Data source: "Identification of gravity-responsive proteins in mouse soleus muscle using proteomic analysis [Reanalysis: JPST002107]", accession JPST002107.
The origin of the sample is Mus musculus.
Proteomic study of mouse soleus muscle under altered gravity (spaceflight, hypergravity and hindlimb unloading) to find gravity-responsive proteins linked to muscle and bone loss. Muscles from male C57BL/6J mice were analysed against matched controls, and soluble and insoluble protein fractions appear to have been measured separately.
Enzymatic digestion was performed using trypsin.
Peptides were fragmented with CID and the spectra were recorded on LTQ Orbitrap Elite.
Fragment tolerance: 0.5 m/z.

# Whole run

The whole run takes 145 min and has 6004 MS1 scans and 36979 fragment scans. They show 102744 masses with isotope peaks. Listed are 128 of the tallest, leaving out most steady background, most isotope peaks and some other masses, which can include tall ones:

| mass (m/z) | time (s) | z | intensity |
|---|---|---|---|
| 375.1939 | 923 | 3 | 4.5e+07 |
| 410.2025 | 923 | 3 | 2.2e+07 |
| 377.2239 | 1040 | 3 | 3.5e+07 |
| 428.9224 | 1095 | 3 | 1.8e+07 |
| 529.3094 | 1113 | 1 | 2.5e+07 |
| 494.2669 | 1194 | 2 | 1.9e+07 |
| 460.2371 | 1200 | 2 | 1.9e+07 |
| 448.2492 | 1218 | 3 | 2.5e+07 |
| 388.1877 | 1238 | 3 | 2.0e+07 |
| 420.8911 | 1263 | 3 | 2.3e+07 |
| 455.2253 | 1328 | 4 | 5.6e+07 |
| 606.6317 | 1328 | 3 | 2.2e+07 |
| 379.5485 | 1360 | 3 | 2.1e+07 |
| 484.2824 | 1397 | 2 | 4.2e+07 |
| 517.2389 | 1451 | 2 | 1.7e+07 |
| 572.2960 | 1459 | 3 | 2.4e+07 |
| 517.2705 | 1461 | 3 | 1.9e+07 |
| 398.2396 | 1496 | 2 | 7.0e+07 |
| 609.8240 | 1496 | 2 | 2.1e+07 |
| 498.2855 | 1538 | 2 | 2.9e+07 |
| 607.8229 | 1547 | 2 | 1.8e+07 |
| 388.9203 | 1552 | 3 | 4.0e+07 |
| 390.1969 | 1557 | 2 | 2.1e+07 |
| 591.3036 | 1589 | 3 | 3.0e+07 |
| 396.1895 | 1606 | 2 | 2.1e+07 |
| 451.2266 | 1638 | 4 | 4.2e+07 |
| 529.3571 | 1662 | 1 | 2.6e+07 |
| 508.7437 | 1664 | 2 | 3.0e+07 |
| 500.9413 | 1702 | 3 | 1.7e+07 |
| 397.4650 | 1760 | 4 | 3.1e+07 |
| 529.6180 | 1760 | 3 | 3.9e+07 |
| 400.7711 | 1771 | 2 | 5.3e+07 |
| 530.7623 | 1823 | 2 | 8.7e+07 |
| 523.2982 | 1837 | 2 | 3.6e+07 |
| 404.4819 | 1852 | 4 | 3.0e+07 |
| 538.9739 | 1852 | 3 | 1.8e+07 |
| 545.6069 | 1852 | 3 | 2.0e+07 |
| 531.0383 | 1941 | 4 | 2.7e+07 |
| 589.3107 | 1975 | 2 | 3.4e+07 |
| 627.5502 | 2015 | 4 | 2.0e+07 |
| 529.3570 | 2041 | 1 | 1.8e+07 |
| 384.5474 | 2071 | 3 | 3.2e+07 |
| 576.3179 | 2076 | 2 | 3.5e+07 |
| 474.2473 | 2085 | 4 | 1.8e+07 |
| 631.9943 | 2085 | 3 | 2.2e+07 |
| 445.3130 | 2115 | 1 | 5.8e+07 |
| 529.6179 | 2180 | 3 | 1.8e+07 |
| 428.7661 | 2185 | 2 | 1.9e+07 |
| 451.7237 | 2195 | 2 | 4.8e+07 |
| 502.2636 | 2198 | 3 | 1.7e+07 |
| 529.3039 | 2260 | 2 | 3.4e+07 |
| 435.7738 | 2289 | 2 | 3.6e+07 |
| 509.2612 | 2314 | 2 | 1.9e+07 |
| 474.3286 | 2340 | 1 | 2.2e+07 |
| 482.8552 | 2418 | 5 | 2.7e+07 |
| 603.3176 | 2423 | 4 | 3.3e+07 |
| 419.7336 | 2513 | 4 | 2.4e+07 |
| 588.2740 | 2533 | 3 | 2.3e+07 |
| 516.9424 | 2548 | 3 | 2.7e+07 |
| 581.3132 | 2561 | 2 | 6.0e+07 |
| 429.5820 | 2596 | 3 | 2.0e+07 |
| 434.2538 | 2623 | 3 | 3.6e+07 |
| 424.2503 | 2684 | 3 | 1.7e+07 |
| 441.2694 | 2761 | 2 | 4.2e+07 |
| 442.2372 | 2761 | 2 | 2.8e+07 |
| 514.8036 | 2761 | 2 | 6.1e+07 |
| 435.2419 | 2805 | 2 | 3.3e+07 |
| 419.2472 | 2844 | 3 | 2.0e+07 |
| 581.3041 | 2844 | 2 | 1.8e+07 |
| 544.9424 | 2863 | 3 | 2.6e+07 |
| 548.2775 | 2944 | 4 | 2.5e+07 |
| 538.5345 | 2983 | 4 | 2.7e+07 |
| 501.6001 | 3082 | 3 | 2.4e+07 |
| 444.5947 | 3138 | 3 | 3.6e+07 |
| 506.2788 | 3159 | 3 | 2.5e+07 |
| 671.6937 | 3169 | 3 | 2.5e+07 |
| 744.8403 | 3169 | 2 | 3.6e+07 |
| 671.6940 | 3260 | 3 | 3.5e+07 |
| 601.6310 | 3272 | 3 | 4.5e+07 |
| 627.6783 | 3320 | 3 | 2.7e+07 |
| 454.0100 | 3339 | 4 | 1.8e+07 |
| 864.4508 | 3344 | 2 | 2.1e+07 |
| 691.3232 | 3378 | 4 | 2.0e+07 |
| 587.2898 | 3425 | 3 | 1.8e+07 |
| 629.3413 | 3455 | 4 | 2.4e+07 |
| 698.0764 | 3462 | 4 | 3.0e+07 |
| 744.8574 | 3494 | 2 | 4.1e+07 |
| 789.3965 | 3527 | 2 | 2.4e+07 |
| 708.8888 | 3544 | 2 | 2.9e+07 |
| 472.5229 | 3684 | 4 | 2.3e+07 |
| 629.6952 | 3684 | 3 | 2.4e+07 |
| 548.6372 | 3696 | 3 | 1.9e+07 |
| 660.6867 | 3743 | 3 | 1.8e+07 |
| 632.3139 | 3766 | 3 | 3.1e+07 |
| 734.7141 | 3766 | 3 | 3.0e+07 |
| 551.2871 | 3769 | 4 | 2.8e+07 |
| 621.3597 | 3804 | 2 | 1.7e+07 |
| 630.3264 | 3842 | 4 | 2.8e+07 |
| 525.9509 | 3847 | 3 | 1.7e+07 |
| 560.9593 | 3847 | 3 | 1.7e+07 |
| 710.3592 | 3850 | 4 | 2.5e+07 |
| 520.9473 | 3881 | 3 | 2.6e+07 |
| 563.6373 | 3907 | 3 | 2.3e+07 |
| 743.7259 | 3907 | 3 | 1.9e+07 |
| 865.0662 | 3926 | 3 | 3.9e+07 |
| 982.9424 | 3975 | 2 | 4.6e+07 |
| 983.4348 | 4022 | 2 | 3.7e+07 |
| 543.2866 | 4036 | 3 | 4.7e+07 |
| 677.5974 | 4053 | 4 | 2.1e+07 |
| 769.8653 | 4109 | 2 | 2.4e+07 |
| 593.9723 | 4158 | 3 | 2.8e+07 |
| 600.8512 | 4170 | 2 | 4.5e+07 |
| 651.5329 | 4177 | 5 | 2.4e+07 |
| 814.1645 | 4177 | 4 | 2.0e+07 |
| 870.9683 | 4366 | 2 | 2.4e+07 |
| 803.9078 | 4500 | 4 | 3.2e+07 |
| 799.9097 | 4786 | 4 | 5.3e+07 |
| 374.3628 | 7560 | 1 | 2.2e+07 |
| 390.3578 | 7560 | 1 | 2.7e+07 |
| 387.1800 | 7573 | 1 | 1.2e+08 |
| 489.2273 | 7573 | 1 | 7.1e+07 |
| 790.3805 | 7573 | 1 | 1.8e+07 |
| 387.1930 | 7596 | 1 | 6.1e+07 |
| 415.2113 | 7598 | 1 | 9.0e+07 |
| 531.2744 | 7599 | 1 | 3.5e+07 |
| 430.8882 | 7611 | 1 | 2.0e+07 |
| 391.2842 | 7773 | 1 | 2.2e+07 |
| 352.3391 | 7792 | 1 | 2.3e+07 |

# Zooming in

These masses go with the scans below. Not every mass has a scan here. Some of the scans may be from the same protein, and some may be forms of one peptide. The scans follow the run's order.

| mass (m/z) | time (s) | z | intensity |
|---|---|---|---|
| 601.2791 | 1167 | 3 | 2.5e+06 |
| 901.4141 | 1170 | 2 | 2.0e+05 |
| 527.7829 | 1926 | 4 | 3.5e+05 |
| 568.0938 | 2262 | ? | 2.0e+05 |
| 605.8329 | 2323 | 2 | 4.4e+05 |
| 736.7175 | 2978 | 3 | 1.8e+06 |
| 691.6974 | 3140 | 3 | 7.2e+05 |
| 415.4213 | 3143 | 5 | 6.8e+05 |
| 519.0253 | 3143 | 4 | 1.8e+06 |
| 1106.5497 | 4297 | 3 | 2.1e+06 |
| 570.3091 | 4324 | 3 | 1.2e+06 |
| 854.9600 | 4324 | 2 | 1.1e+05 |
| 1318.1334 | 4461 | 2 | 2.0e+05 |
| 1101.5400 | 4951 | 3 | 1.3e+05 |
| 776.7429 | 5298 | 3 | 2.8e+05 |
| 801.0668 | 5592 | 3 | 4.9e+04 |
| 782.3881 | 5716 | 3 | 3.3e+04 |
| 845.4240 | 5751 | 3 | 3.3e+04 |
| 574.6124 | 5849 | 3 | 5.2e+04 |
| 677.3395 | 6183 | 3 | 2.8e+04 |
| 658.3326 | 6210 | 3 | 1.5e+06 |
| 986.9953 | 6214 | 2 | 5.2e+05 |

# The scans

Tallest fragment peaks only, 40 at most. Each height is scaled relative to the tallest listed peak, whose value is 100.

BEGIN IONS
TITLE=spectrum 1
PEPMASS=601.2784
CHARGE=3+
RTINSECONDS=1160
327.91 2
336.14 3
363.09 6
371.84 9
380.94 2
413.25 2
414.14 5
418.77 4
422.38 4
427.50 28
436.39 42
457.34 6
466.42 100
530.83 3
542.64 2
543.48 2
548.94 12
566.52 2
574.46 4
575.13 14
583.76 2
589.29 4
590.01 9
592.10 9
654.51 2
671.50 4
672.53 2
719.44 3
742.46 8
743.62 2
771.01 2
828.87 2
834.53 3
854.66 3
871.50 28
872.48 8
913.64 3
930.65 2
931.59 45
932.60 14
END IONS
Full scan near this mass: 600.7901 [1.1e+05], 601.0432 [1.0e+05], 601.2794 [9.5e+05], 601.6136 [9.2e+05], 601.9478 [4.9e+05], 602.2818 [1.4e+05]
Ions assigned: 719.44 = y7, 834.53 = y8 +D, 931.59 = y9 +P, 466.42 = y9(2+), 530.83 = y10(2+) +E, 566.52 = y11(2+) +A, 671.50 = b5, 742.46 = b6 +A, 371.84 = b6(2+), 871.50 = b7 +E, 436.39 = b7(2+), 771.01 = b14(2+), 457.34 = y9-18(2+), 427.50 = b7-18(2+), 672.53 = b5 iso1, 743.62 = b6 iso1, 872.48 = b7 iso1, 932.60 = y9 iso1
Leading candidate: QREEQAEPDGTEVADK
Assignment confidence: very strong
Protein: Myosin-2 (Myh2, G3UW82) (or a close relative)

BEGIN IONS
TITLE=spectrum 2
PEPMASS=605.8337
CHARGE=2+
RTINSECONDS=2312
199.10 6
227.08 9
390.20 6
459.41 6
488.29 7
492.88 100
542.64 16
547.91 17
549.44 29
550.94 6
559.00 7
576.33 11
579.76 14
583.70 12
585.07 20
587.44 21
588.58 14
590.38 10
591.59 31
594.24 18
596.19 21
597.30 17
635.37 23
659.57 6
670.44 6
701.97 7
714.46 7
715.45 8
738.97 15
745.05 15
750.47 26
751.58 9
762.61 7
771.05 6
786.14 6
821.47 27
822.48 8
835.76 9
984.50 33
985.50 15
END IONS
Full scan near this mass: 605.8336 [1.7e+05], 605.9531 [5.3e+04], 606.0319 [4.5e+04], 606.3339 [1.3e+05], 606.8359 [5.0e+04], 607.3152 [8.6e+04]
Ions assigned: 488.29 = y3 +K[Carbamidomethyl]QR, 635.37 = y4 +F, 750.47 = y5 +D, 821.47 = y6 +A, 984.50 = y7 +Y, 492.88 = y7(2+), 549.44 = y8(2+) +L, 227.08 = b2 +IL, 390.20 = b3 +Y, 576.33 = b5 +AD, 199.10 = a2, 751.58 = y5 iso1, 822.48 = y6 iso1, 985.50 = y7 iso1
Leading candidate: ILYADFK[Carbamidomethyl]QR
Assignment confidence: moderate
Protein: Myosin-2 (Myh2, G3UW82) (or a close relative), if the peptide is right

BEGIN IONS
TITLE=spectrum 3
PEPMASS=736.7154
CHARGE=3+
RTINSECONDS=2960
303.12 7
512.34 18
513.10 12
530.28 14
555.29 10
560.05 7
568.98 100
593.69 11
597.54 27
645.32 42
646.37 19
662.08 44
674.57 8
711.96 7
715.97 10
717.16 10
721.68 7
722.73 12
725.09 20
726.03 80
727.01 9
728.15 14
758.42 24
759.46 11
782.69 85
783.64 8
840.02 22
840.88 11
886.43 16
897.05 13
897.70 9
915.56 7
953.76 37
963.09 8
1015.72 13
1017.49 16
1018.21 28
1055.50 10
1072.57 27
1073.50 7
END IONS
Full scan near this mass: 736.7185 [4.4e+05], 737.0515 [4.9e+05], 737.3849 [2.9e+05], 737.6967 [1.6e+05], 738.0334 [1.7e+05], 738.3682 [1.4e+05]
Ions assigned: 303.12 = y2 +QR, 530.28 = y4 +NL, 645.32 = y5 +D, 758.42 = y6 +I, 886.43 = y7 +Q, 1072.57 = y9 +GE, 593.69 = y10(2+) +L, 568.98 = b10(2+), 597.54 = b11(2+) +G, 662.08 = b12(2+) +E, 726.03 = b13(2+) +Q, 782.69 = b14(2+) +I, 840.02 = b15(2+) +D, 897.05 = b16(2+) +N, 953.76 = b17(2+) +L, 1017.49 = b18(2+) +Q, 1055.50 = y9-17, 512.34 = b9(2+) or y4-18, 646.37 = y5 iso1, 759.46 = y6 iso1, 1073.50 = y9 iso1
Leading candidate: [Carbamidomethyl]-KKHADSVAELGEQIDNLQR
Assignment confidence: weak
Also possible: KK[Carbamidomethyl]HADSVAELGEQIDNLQR - very weak; K[Carbamidomethyl]KHADSVAELGEQIDNLQR - very weak; KKH[Carbamidomethyl]ADSVAELGEQIDNLQR - very weak
Protein: Myosin-2 (Myh2, G3UW82) (or a close relative), if the peptide is right

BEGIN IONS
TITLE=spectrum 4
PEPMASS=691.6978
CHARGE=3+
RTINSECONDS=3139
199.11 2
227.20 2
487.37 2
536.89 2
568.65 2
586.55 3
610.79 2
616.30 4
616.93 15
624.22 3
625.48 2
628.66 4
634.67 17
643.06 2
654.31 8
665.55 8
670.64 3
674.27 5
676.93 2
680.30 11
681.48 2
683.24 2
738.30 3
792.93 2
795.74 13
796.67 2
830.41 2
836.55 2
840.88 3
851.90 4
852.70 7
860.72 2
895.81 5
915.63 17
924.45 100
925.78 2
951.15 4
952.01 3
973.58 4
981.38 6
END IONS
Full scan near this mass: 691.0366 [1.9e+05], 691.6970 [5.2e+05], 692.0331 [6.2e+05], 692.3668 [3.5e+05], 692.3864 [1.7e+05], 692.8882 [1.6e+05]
Ions assigned: 795.74 = y13(2+), 851.90 = y14(2+) +I, 924.45 = y16(2+) +GS, 654.31 = y17(3+) +L, 227.20 = b2 +LL, 199.11 = a2
Leading candidate: LLGSIDIDHTQYKFGHTK
Assignment confidence: strong
Protein: Myosin-2 (Myh2, G3UW82) (or a close relative)

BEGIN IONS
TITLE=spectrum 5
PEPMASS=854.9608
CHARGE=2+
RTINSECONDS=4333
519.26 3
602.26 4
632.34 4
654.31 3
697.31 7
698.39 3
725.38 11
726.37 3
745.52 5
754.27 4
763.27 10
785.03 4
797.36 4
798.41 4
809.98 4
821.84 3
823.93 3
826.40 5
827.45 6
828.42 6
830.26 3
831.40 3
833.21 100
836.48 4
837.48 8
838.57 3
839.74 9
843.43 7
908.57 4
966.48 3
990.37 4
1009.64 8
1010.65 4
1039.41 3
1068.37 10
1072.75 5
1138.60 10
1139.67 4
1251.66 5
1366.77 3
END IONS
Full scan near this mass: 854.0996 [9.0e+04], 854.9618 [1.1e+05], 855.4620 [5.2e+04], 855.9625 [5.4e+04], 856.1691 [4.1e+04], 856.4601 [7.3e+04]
Ions assigned: 519.26 = y4, 632.34 = y5 +L, 745.52 = y6 +L, 908.57 = y7 +Y, 1009.64 = y8 +T, 1138.60 = y9 +E, 1251.66 = y10 +I, 1366.77 = y11 +D, 763.27 = y13(2+) +SA, 798.41 = y14(2+) +A, 1010.65 = y8 iso1, 1139.67 = y9 iso1
Leading candidate: LASADIETYLLEKSR
Assignment confidence: very strong
Protein: Myosin-2 (Myh2, G3UW82) (or a close relative)

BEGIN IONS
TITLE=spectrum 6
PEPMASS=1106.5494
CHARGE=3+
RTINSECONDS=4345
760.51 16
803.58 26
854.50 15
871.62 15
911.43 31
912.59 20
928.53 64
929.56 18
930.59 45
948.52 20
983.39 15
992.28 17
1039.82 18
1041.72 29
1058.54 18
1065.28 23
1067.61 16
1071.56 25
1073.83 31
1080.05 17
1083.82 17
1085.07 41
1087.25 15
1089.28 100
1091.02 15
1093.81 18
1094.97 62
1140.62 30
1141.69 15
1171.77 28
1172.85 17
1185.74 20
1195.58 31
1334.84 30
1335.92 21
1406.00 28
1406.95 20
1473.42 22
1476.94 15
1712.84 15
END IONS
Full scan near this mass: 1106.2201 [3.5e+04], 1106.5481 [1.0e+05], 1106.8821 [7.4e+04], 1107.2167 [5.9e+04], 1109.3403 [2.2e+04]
Ions assigned: none
Leading candidate: none found

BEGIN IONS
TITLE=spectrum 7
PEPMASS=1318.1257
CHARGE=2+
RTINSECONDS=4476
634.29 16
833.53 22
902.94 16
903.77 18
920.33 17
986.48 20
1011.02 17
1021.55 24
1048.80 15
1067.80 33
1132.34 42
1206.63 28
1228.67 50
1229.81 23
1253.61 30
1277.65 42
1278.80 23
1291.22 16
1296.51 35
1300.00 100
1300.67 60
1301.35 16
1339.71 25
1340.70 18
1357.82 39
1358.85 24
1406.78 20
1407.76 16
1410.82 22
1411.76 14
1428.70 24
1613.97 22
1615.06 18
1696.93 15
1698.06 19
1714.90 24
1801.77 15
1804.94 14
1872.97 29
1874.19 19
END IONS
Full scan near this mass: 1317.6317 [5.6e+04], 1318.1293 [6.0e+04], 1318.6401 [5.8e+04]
Ions assigned: 634.29 = y5, 833.53 = y7 +AQ, 1021.55 = y9 +TS, 1206.63 = y12 +GGA, 1277.65 = y13 +A, 1406.78 = y14 +E, 1804.94 = y17 +RLE, 902.94 = y17(2+), 1011.02 = y19(2+) +SE, 1067.80 = y20(2+) +I, 1132.34 = y21(2+) +E, 1253.61 = y23(2+) +LE, 986.48 = b8, 1228.67 = b10 +LE, 1357.82 = b11 +E, 1428.70 = b12 +A, 1613.97 = b15 +GGA, 1714.90 = b16 +T, 1801.77 = b17 +S, 1872.97 = b18 +A, 1339.71 = b11-18, 1410.82 = b12-18, 1696.93 = b16-18, 1229.81 = b10 iso1, 1278.80 = y13 iso1, 1358.85 = b11 iso1, 1407.76 = y14 iso1, 1615.06 = b15 iso1, 1698.06 = b16-18 iso1
Leading candidate: ELEEISERLEEAGGATSAQIEMNK isolated at M+1
Assignment confidence: strong
Protein: Myosin-2 (Myh2, G3UW82) (or a close relative)

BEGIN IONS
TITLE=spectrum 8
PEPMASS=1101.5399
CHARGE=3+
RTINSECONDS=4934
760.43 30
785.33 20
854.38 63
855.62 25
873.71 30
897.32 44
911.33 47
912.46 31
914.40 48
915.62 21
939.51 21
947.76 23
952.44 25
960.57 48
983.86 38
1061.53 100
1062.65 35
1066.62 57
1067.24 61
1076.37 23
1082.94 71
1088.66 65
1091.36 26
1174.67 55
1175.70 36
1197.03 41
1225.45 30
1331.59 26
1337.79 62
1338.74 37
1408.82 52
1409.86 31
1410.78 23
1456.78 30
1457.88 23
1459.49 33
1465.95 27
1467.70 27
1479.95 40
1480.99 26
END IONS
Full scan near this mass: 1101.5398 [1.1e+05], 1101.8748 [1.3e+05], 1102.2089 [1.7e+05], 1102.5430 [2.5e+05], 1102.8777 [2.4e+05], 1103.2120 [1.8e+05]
Ions assigned: 760.43 = y7, 873.71 = y8 +L, 785.33 = b6, 914.40 = b7 +E, 1066.62 = b19(2+), 939.51 = b26(3+), 1465.95 = b27(2+) +D
Leading candidate: [Carbamyl]-QREEQAEPDGTEVADKAAYLQGLNSADLLK
Assignment confidence: weak
Protein: Myosin-2 (Myh2, G3UW82), if the peptide is right

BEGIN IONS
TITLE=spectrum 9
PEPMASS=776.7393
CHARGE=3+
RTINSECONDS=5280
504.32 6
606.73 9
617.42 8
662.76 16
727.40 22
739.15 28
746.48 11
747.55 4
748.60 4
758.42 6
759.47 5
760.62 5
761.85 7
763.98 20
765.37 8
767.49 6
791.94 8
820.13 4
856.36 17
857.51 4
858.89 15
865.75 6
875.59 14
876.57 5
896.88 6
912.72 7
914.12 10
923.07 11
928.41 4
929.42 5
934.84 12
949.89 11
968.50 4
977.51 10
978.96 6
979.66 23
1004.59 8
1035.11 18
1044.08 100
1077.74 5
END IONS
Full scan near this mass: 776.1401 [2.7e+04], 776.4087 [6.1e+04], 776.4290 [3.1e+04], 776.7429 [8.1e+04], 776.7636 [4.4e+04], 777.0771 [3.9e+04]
Ions assigned: 504.32 = y4, 617.42 = y5 +I, 746.48 = y6 +E, 875.59 = y7 +E, 1004.59 = y8 +E, 858.89 = y14(2+), 923.07 = y15(2+) +Q[Deamidated], 979.66 = y16(2+) +L, 1044.08 = y17(2+) +E, 739.15 = y18(3+) +K, 606.73 = b10(2+), 727.40 = b12(2+) +LE, 791.94 = b13(2+) +E, 856.36 = b14(2+) +E, 977.51 = b16(2+) +IE, 1077.74 = b18(2+) +AE, 914.12 = y15-18(2+), 1035.11 = y17-18(2+), 747.55 = y6 iso1, 876.57 = y7 iso1
Leading candidate: IKELQ[Deamidated]ARIEELEEEIEAER
Assignment confidence: moderate
Protein: Myosin-2 (Myh2, G3UW82) (or a close relative), if the peptide is right

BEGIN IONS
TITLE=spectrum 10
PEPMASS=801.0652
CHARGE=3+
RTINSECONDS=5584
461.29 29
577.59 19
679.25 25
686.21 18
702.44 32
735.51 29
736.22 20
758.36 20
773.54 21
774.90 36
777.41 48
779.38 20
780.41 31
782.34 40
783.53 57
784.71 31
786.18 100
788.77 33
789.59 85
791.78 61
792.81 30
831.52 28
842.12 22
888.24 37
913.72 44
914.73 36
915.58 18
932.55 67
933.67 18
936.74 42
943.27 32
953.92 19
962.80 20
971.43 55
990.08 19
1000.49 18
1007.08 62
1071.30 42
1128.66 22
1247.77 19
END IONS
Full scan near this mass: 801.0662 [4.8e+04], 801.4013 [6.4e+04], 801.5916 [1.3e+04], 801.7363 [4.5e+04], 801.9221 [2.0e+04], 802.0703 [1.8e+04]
Ions assigned: 461.29 = y5, 702.44 = y7 +QI, 831.52 = y8 +E, 932.55 = y9 +T, 1247.77 = y12 +SDL, 679.25 = b11(2+), 735.51 = b12(2+) +L, 786.18 = b13(2+) +T, 971.43 = b16(2+) +EQI, 1071.30 = b18(2+) +AE, 933.67 = y9 iso1
Leading candidate: [Carbamidomethyl]-ENKNLQQEISDLTEQIAEGGK
Assignment confidence: very weak
Also possible: ENK[Carbamidomethyl]NLQQEISDLTEQIAEGGK - very weak
Protein: Myosin-2 (Myh2, G3UW82) (or a close relative), if the peptide is right

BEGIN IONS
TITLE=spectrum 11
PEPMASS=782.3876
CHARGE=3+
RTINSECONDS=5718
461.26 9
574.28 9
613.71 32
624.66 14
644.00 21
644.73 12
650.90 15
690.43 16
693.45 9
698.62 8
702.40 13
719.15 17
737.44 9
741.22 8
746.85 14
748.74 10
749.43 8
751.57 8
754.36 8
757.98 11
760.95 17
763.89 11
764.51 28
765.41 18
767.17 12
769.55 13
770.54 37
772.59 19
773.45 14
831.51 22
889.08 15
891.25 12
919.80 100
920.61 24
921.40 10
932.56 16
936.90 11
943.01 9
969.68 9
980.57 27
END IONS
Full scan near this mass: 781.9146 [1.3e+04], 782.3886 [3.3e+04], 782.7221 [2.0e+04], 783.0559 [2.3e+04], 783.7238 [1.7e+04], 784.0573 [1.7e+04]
Ions assigned: 461.26 = y5, 574.28 = y6 +I, 702.40 = y7 +Q, 831.51 = y8 +E, 932.56 = y9 +T, 624.66 = y12(2+) +SDL, 650.90 = b11(2+), 757.98 = b13(2+) +LT, 943.01 = b16(2+) +EQI
Leading candidate: EN[Deamidated]KNLQQEISDLTEQIAEGGK
Assignment confidence: very weak
Also possible: ENKN[Deamidated]LQQEISDLTEQIAEGGK - very weak; ENKNLQQ[Deamidated]EISDLTEQIAEGGK - very weak; ENKNLQ[Deamidated]QEISDLTEQIAEGGK - very weak
Protein: Myosin-2 (Myh2, G3UW82) (or a close relative)

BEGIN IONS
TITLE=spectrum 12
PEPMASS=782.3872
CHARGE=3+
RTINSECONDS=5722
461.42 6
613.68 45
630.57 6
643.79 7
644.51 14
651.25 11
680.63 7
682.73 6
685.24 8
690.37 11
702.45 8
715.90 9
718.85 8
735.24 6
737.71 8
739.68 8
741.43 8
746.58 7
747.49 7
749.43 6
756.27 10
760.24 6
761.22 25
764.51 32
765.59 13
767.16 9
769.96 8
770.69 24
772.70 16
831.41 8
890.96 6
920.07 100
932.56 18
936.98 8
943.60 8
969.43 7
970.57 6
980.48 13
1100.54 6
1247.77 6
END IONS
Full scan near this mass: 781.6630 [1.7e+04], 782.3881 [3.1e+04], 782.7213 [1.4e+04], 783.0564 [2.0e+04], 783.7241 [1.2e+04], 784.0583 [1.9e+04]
Ions assigned: 461.42 = y5, 702.45 = y7 +QI, 831.41 = y8 +E, 932.56 = y9 +T, 1247.77 = y12 +SDL, 739.68 = y20(3+), 651.25 = b11(2+)
Leading candidate: EN[Deamidated]KNLQQEISDLTEQIAEGGK
Assignment confidence: very weak
Also possible: ENKN[Deamidated]LQQEISDLTEQIAEGGK - very weak; ENKNLQQ[Deamidated]EISDLTEQIAEGGK - very weak; ENKNLQ[Deamidated]QEISDLTEQIAEGGK - very weak
Protein: Myosin-2 (Myh2, G3UW82) (or a close relative)

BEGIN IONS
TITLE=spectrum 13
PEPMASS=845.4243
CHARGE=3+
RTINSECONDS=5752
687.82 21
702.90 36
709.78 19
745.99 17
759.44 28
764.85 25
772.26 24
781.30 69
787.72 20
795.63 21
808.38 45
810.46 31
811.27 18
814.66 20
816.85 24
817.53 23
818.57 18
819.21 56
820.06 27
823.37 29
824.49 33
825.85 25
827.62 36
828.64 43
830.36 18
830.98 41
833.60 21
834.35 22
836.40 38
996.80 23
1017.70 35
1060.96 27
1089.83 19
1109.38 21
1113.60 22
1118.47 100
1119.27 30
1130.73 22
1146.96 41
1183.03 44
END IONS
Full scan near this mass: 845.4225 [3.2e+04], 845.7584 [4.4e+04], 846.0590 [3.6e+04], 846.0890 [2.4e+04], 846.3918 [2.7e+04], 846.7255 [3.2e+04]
Ions assigned: 787.72 = y7, 1017.70 = y9 +DD, 1130.73 = y10 +I, 687.82 = y12(2+) +KD, 836.40 = y14(2+) +LK[Carbamidomethyl], 1146.96 = y19(2+), 764.85 = y19(3+), 702.90 = b11(2+), 759.44 = b12(2+) +I, 816.85 = b13(2+) +D
Leading candidate: LEDEC[Carbamidomethyl]SELK[Carbamidomethyl]KDIDDLELTLAK
Assignment confidence: very weak
Also possible: LEDEC[Carbamidomethyl]SELKK[Carbamidomethyl]DIDDLELTLAK - very weak; [Carbamidomethyl]-LEDEC[Carbamidomethyl]SELKKDIDDLELTLAK - very weak
Protein: Myosin-2 (Myh2, G3UW82) (or a close relative), if the peptide is right

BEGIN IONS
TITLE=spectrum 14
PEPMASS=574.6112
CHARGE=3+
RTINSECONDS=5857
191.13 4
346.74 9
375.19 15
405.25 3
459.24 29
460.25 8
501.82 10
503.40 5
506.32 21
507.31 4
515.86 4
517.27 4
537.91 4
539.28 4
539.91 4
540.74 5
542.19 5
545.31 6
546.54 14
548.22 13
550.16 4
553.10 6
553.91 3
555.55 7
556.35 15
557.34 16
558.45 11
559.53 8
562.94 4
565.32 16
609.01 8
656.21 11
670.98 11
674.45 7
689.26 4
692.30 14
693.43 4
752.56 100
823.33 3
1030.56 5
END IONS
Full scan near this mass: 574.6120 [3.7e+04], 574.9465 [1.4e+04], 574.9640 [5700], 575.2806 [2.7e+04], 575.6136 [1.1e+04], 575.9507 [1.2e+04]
Ions assigned: 375.19 = y3 +VTR, 506.32 = y4 +M, 692.30 = y5 +W, 346.74 = y5(2+), 542.19 = y8(2+) +MFL, 670.98 = y10(2+) +EK, 752.56 = y11(2+) +Y, 459.24 = b7(2+), 1030.56 = b8 +L, 515.86 = b8(2+), 609.01 = b9(2+) +W, 191.13 = a2, 507.31 = y4 iso1, 693.43 = y5 iso1
Leading candidate: SMYEKMFLWMVTR
Assignment confidence: moderate
Also possible: AM[Oxidation]YEKMFLWMVTR - very weak
Protein: Myosin-4 (Myh4, Q5SX39), if the peptide is right

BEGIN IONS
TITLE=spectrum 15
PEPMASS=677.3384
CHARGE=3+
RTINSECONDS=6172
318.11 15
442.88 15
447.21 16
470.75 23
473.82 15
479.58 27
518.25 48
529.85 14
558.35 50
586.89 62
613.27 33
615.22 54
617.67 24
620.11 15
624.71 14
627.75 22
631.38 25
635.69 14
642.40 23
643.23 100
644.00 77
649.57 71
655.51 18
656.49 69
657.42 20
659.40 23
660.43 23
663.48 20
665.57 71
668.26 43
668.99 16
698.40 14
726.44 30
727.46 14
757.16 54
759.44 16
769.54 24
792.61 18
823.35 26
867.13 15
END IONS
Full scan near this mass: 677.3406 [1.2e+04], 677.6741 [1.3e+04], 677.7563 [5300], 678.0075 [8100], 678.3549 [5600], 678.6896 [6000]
Ions assigned: 447.21 = y4, 518.25 = y5 +A, 631.38 = y6 +I, 759.44 = y7 +Q, 613.27 = b5, 726.44 = b6 +I, 757.16 = b13(2+), 792.61 = b14(2+) +A, 698.40 = a6, 727.46 = b6 iso1
Leading candidate: NLQQEISDLTEQIAE[Carbamidomethyl]GGK
Assignment confidence: very weak
Also possible: NLQQEISDLTEQIAEGGK[Carbamidomethyl] - very weak
Protein: Myosin-2 (Myh2, G3UW82) (or a close relative), if the peptide is right

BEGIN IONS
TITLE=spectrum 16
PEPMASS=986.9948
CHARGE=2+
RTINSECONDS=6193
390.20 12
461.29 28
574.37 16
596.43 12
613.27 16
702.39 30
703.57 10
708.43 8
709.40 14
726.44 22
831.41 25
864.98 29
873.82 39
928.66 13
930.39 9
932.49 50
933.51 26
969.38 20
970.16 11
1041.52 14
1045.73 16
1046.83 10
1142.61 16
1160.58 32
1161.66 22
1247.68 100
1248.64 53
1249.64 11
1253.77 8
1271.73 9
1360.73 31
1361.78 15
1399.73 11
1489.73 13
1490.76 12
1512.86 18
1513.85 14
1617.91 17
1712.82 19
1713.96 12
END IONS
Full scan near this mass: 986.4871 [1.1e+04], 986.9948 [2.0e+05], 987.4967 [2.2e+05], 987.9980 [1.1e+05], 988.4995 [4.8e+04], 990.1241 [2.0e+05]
Ions assigned: 390.20 = y4, 461.29 = y5 +A, 574.37 = y6 +I, 702.39 = y7 +Q, 831.41 = y8 +E, 932.49 = y9 +T, 1045.73 = y10 +L, 1160.58 = y11 +D, 1247.68 = y12 +S, 1360.73 = y13 +I, 1489.73 = y14 +E, 1617.91 = y15 +Q, 873.82 = y16(2+) +Q, 613.27 = b5, 726.44 = b6 +I, 928.66 = b8 +SD, 1041.52 = b9 +L, 1142.61 = b10 +T, 1271.73 = b11 +E, 1399.73 = b12 +Q, 1512.86 = b13 +I, 1712.82 = b15 +AE, 596.43 = b5-17, 708.43 = b6-18, 709.40 = b6-17, 703.57 = y7 iso1, 933.51 = y9 iso1, 1046.83 = y10 iso1, 1161.66 = y11 iso1, 1248.64 = y12 iso1, 1361.78 = y13 iso1, 1490.76 = y14 iso1, 1513.85 = b13 iso1, 1713.96 = b15 iso1
Leading candidate: NLQQEISDLTEQIAEGGK
Assignment confidence: very strong
Protein: Myosin-2 (Myh2, G3UW82) (or a close relative)

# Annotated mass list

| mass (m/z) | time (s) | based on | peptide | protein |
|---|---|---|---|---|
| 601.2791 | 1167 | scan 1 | QREEQAEPDGTEVADK | Myh2 (or a close relative) |
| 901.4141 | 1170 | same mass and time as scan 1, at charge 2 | QREEQAEPDGTEVADK | Myh2 (or a close relative) |
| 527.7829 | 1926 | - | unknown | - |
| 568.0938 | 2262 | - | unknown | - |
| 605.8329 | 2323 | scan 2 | ILYADFK[Carbamidomethyl]QR (uncertain) | Myh2 (or a close relative), if the peptide is right |
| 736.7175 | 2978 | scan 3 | [Carbamidomethyl]-KKHADSVAELGEQIDNLQR (only a guess) | Myh2 (or a close relative), if the peptide is right |
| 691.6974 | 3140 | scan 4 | LLGSIDIDHTQYKFGHTK | Myh2 (or a close relative) |
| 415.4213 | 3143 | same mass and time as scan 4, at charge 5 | LLGSIDIDHTQYKFGHTK | Myh2 (or a close relative) |
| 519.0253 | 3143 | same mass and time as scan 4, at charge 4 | LLGSIDIDHTQYKFGHTK | Myh2 (or a close relative) |
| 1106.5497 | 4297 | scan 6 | unknown | - |
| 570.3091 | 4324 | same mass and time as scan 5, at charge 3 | LASADIETYLLEKSR | Myh2 (or a close relative) |
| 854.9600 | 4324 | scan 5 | LASADIETYLLEKSR | Myh2 (or a close relative) |
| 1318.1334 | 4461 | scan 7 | ELEEISERLEEAGGATSAQIEMNK isolated at M+1 | Myh2 (or a close relative) |
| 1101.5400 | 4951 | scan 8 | [Carbamyl]-QREEQAEPDGTEVADKAAYLQGLNSADLLK (only a guess) | Myh2, if the peptide is right |
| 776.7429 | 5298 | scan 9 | IKELQ[Deamidated]ARIEELEEEIEAER (uncertain) | Myh2 (or a close relative), if the peptide is right |
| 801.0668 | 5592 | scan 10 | [Carbamidomethyl]-ENKNLQQEISDLTEQIAEGGK (only a guess) | Myh2 (or a close relative), if the peptide is right |
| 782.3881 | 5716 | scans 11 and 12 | EN[Deamidated]KNLQQEISDLTEQIAEGGK (site uncertain) | Myh2 (or a close relative) |
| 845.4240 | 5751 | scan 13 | LEDEC[Carbamidomethyl]SELK[Carbamidomethyl]KDIDDLELTLAK (only a guess) | Myh2 (or a close relative), if the peptide is right |
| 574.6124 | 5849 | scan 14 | SMYEKMFLWMVTR (uncertain) | Myh4, if the peptide is right |
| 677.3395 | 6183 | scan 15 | NLQQEISDLTEQIAE[Carbamidomethyl]GGK (only a guess) | Myh2 (or a close relative), if the peptide is right |
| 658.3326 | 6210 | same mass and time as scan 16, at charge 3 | NLQQEISDLTEQIAEGGK | Myh2 (or a close relative) |
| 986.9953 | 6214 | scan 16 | NLQQEISDLTEQIAEGGK | Myh2 (or a close relative) |

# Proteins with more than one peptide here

- Scans 1, 4, 5, 7, 11, 12 and 16: 6 peptides of Myosin-2 (Myh2, G3UW82). These scans cover residues 261-275, 371-386, 752-769, 1149-1172 and 1508-1528 of its 1942 residues. Each could also come from a close relative. Scans 2, 3, 8, 9, 10, 13 and 15 may belong here too.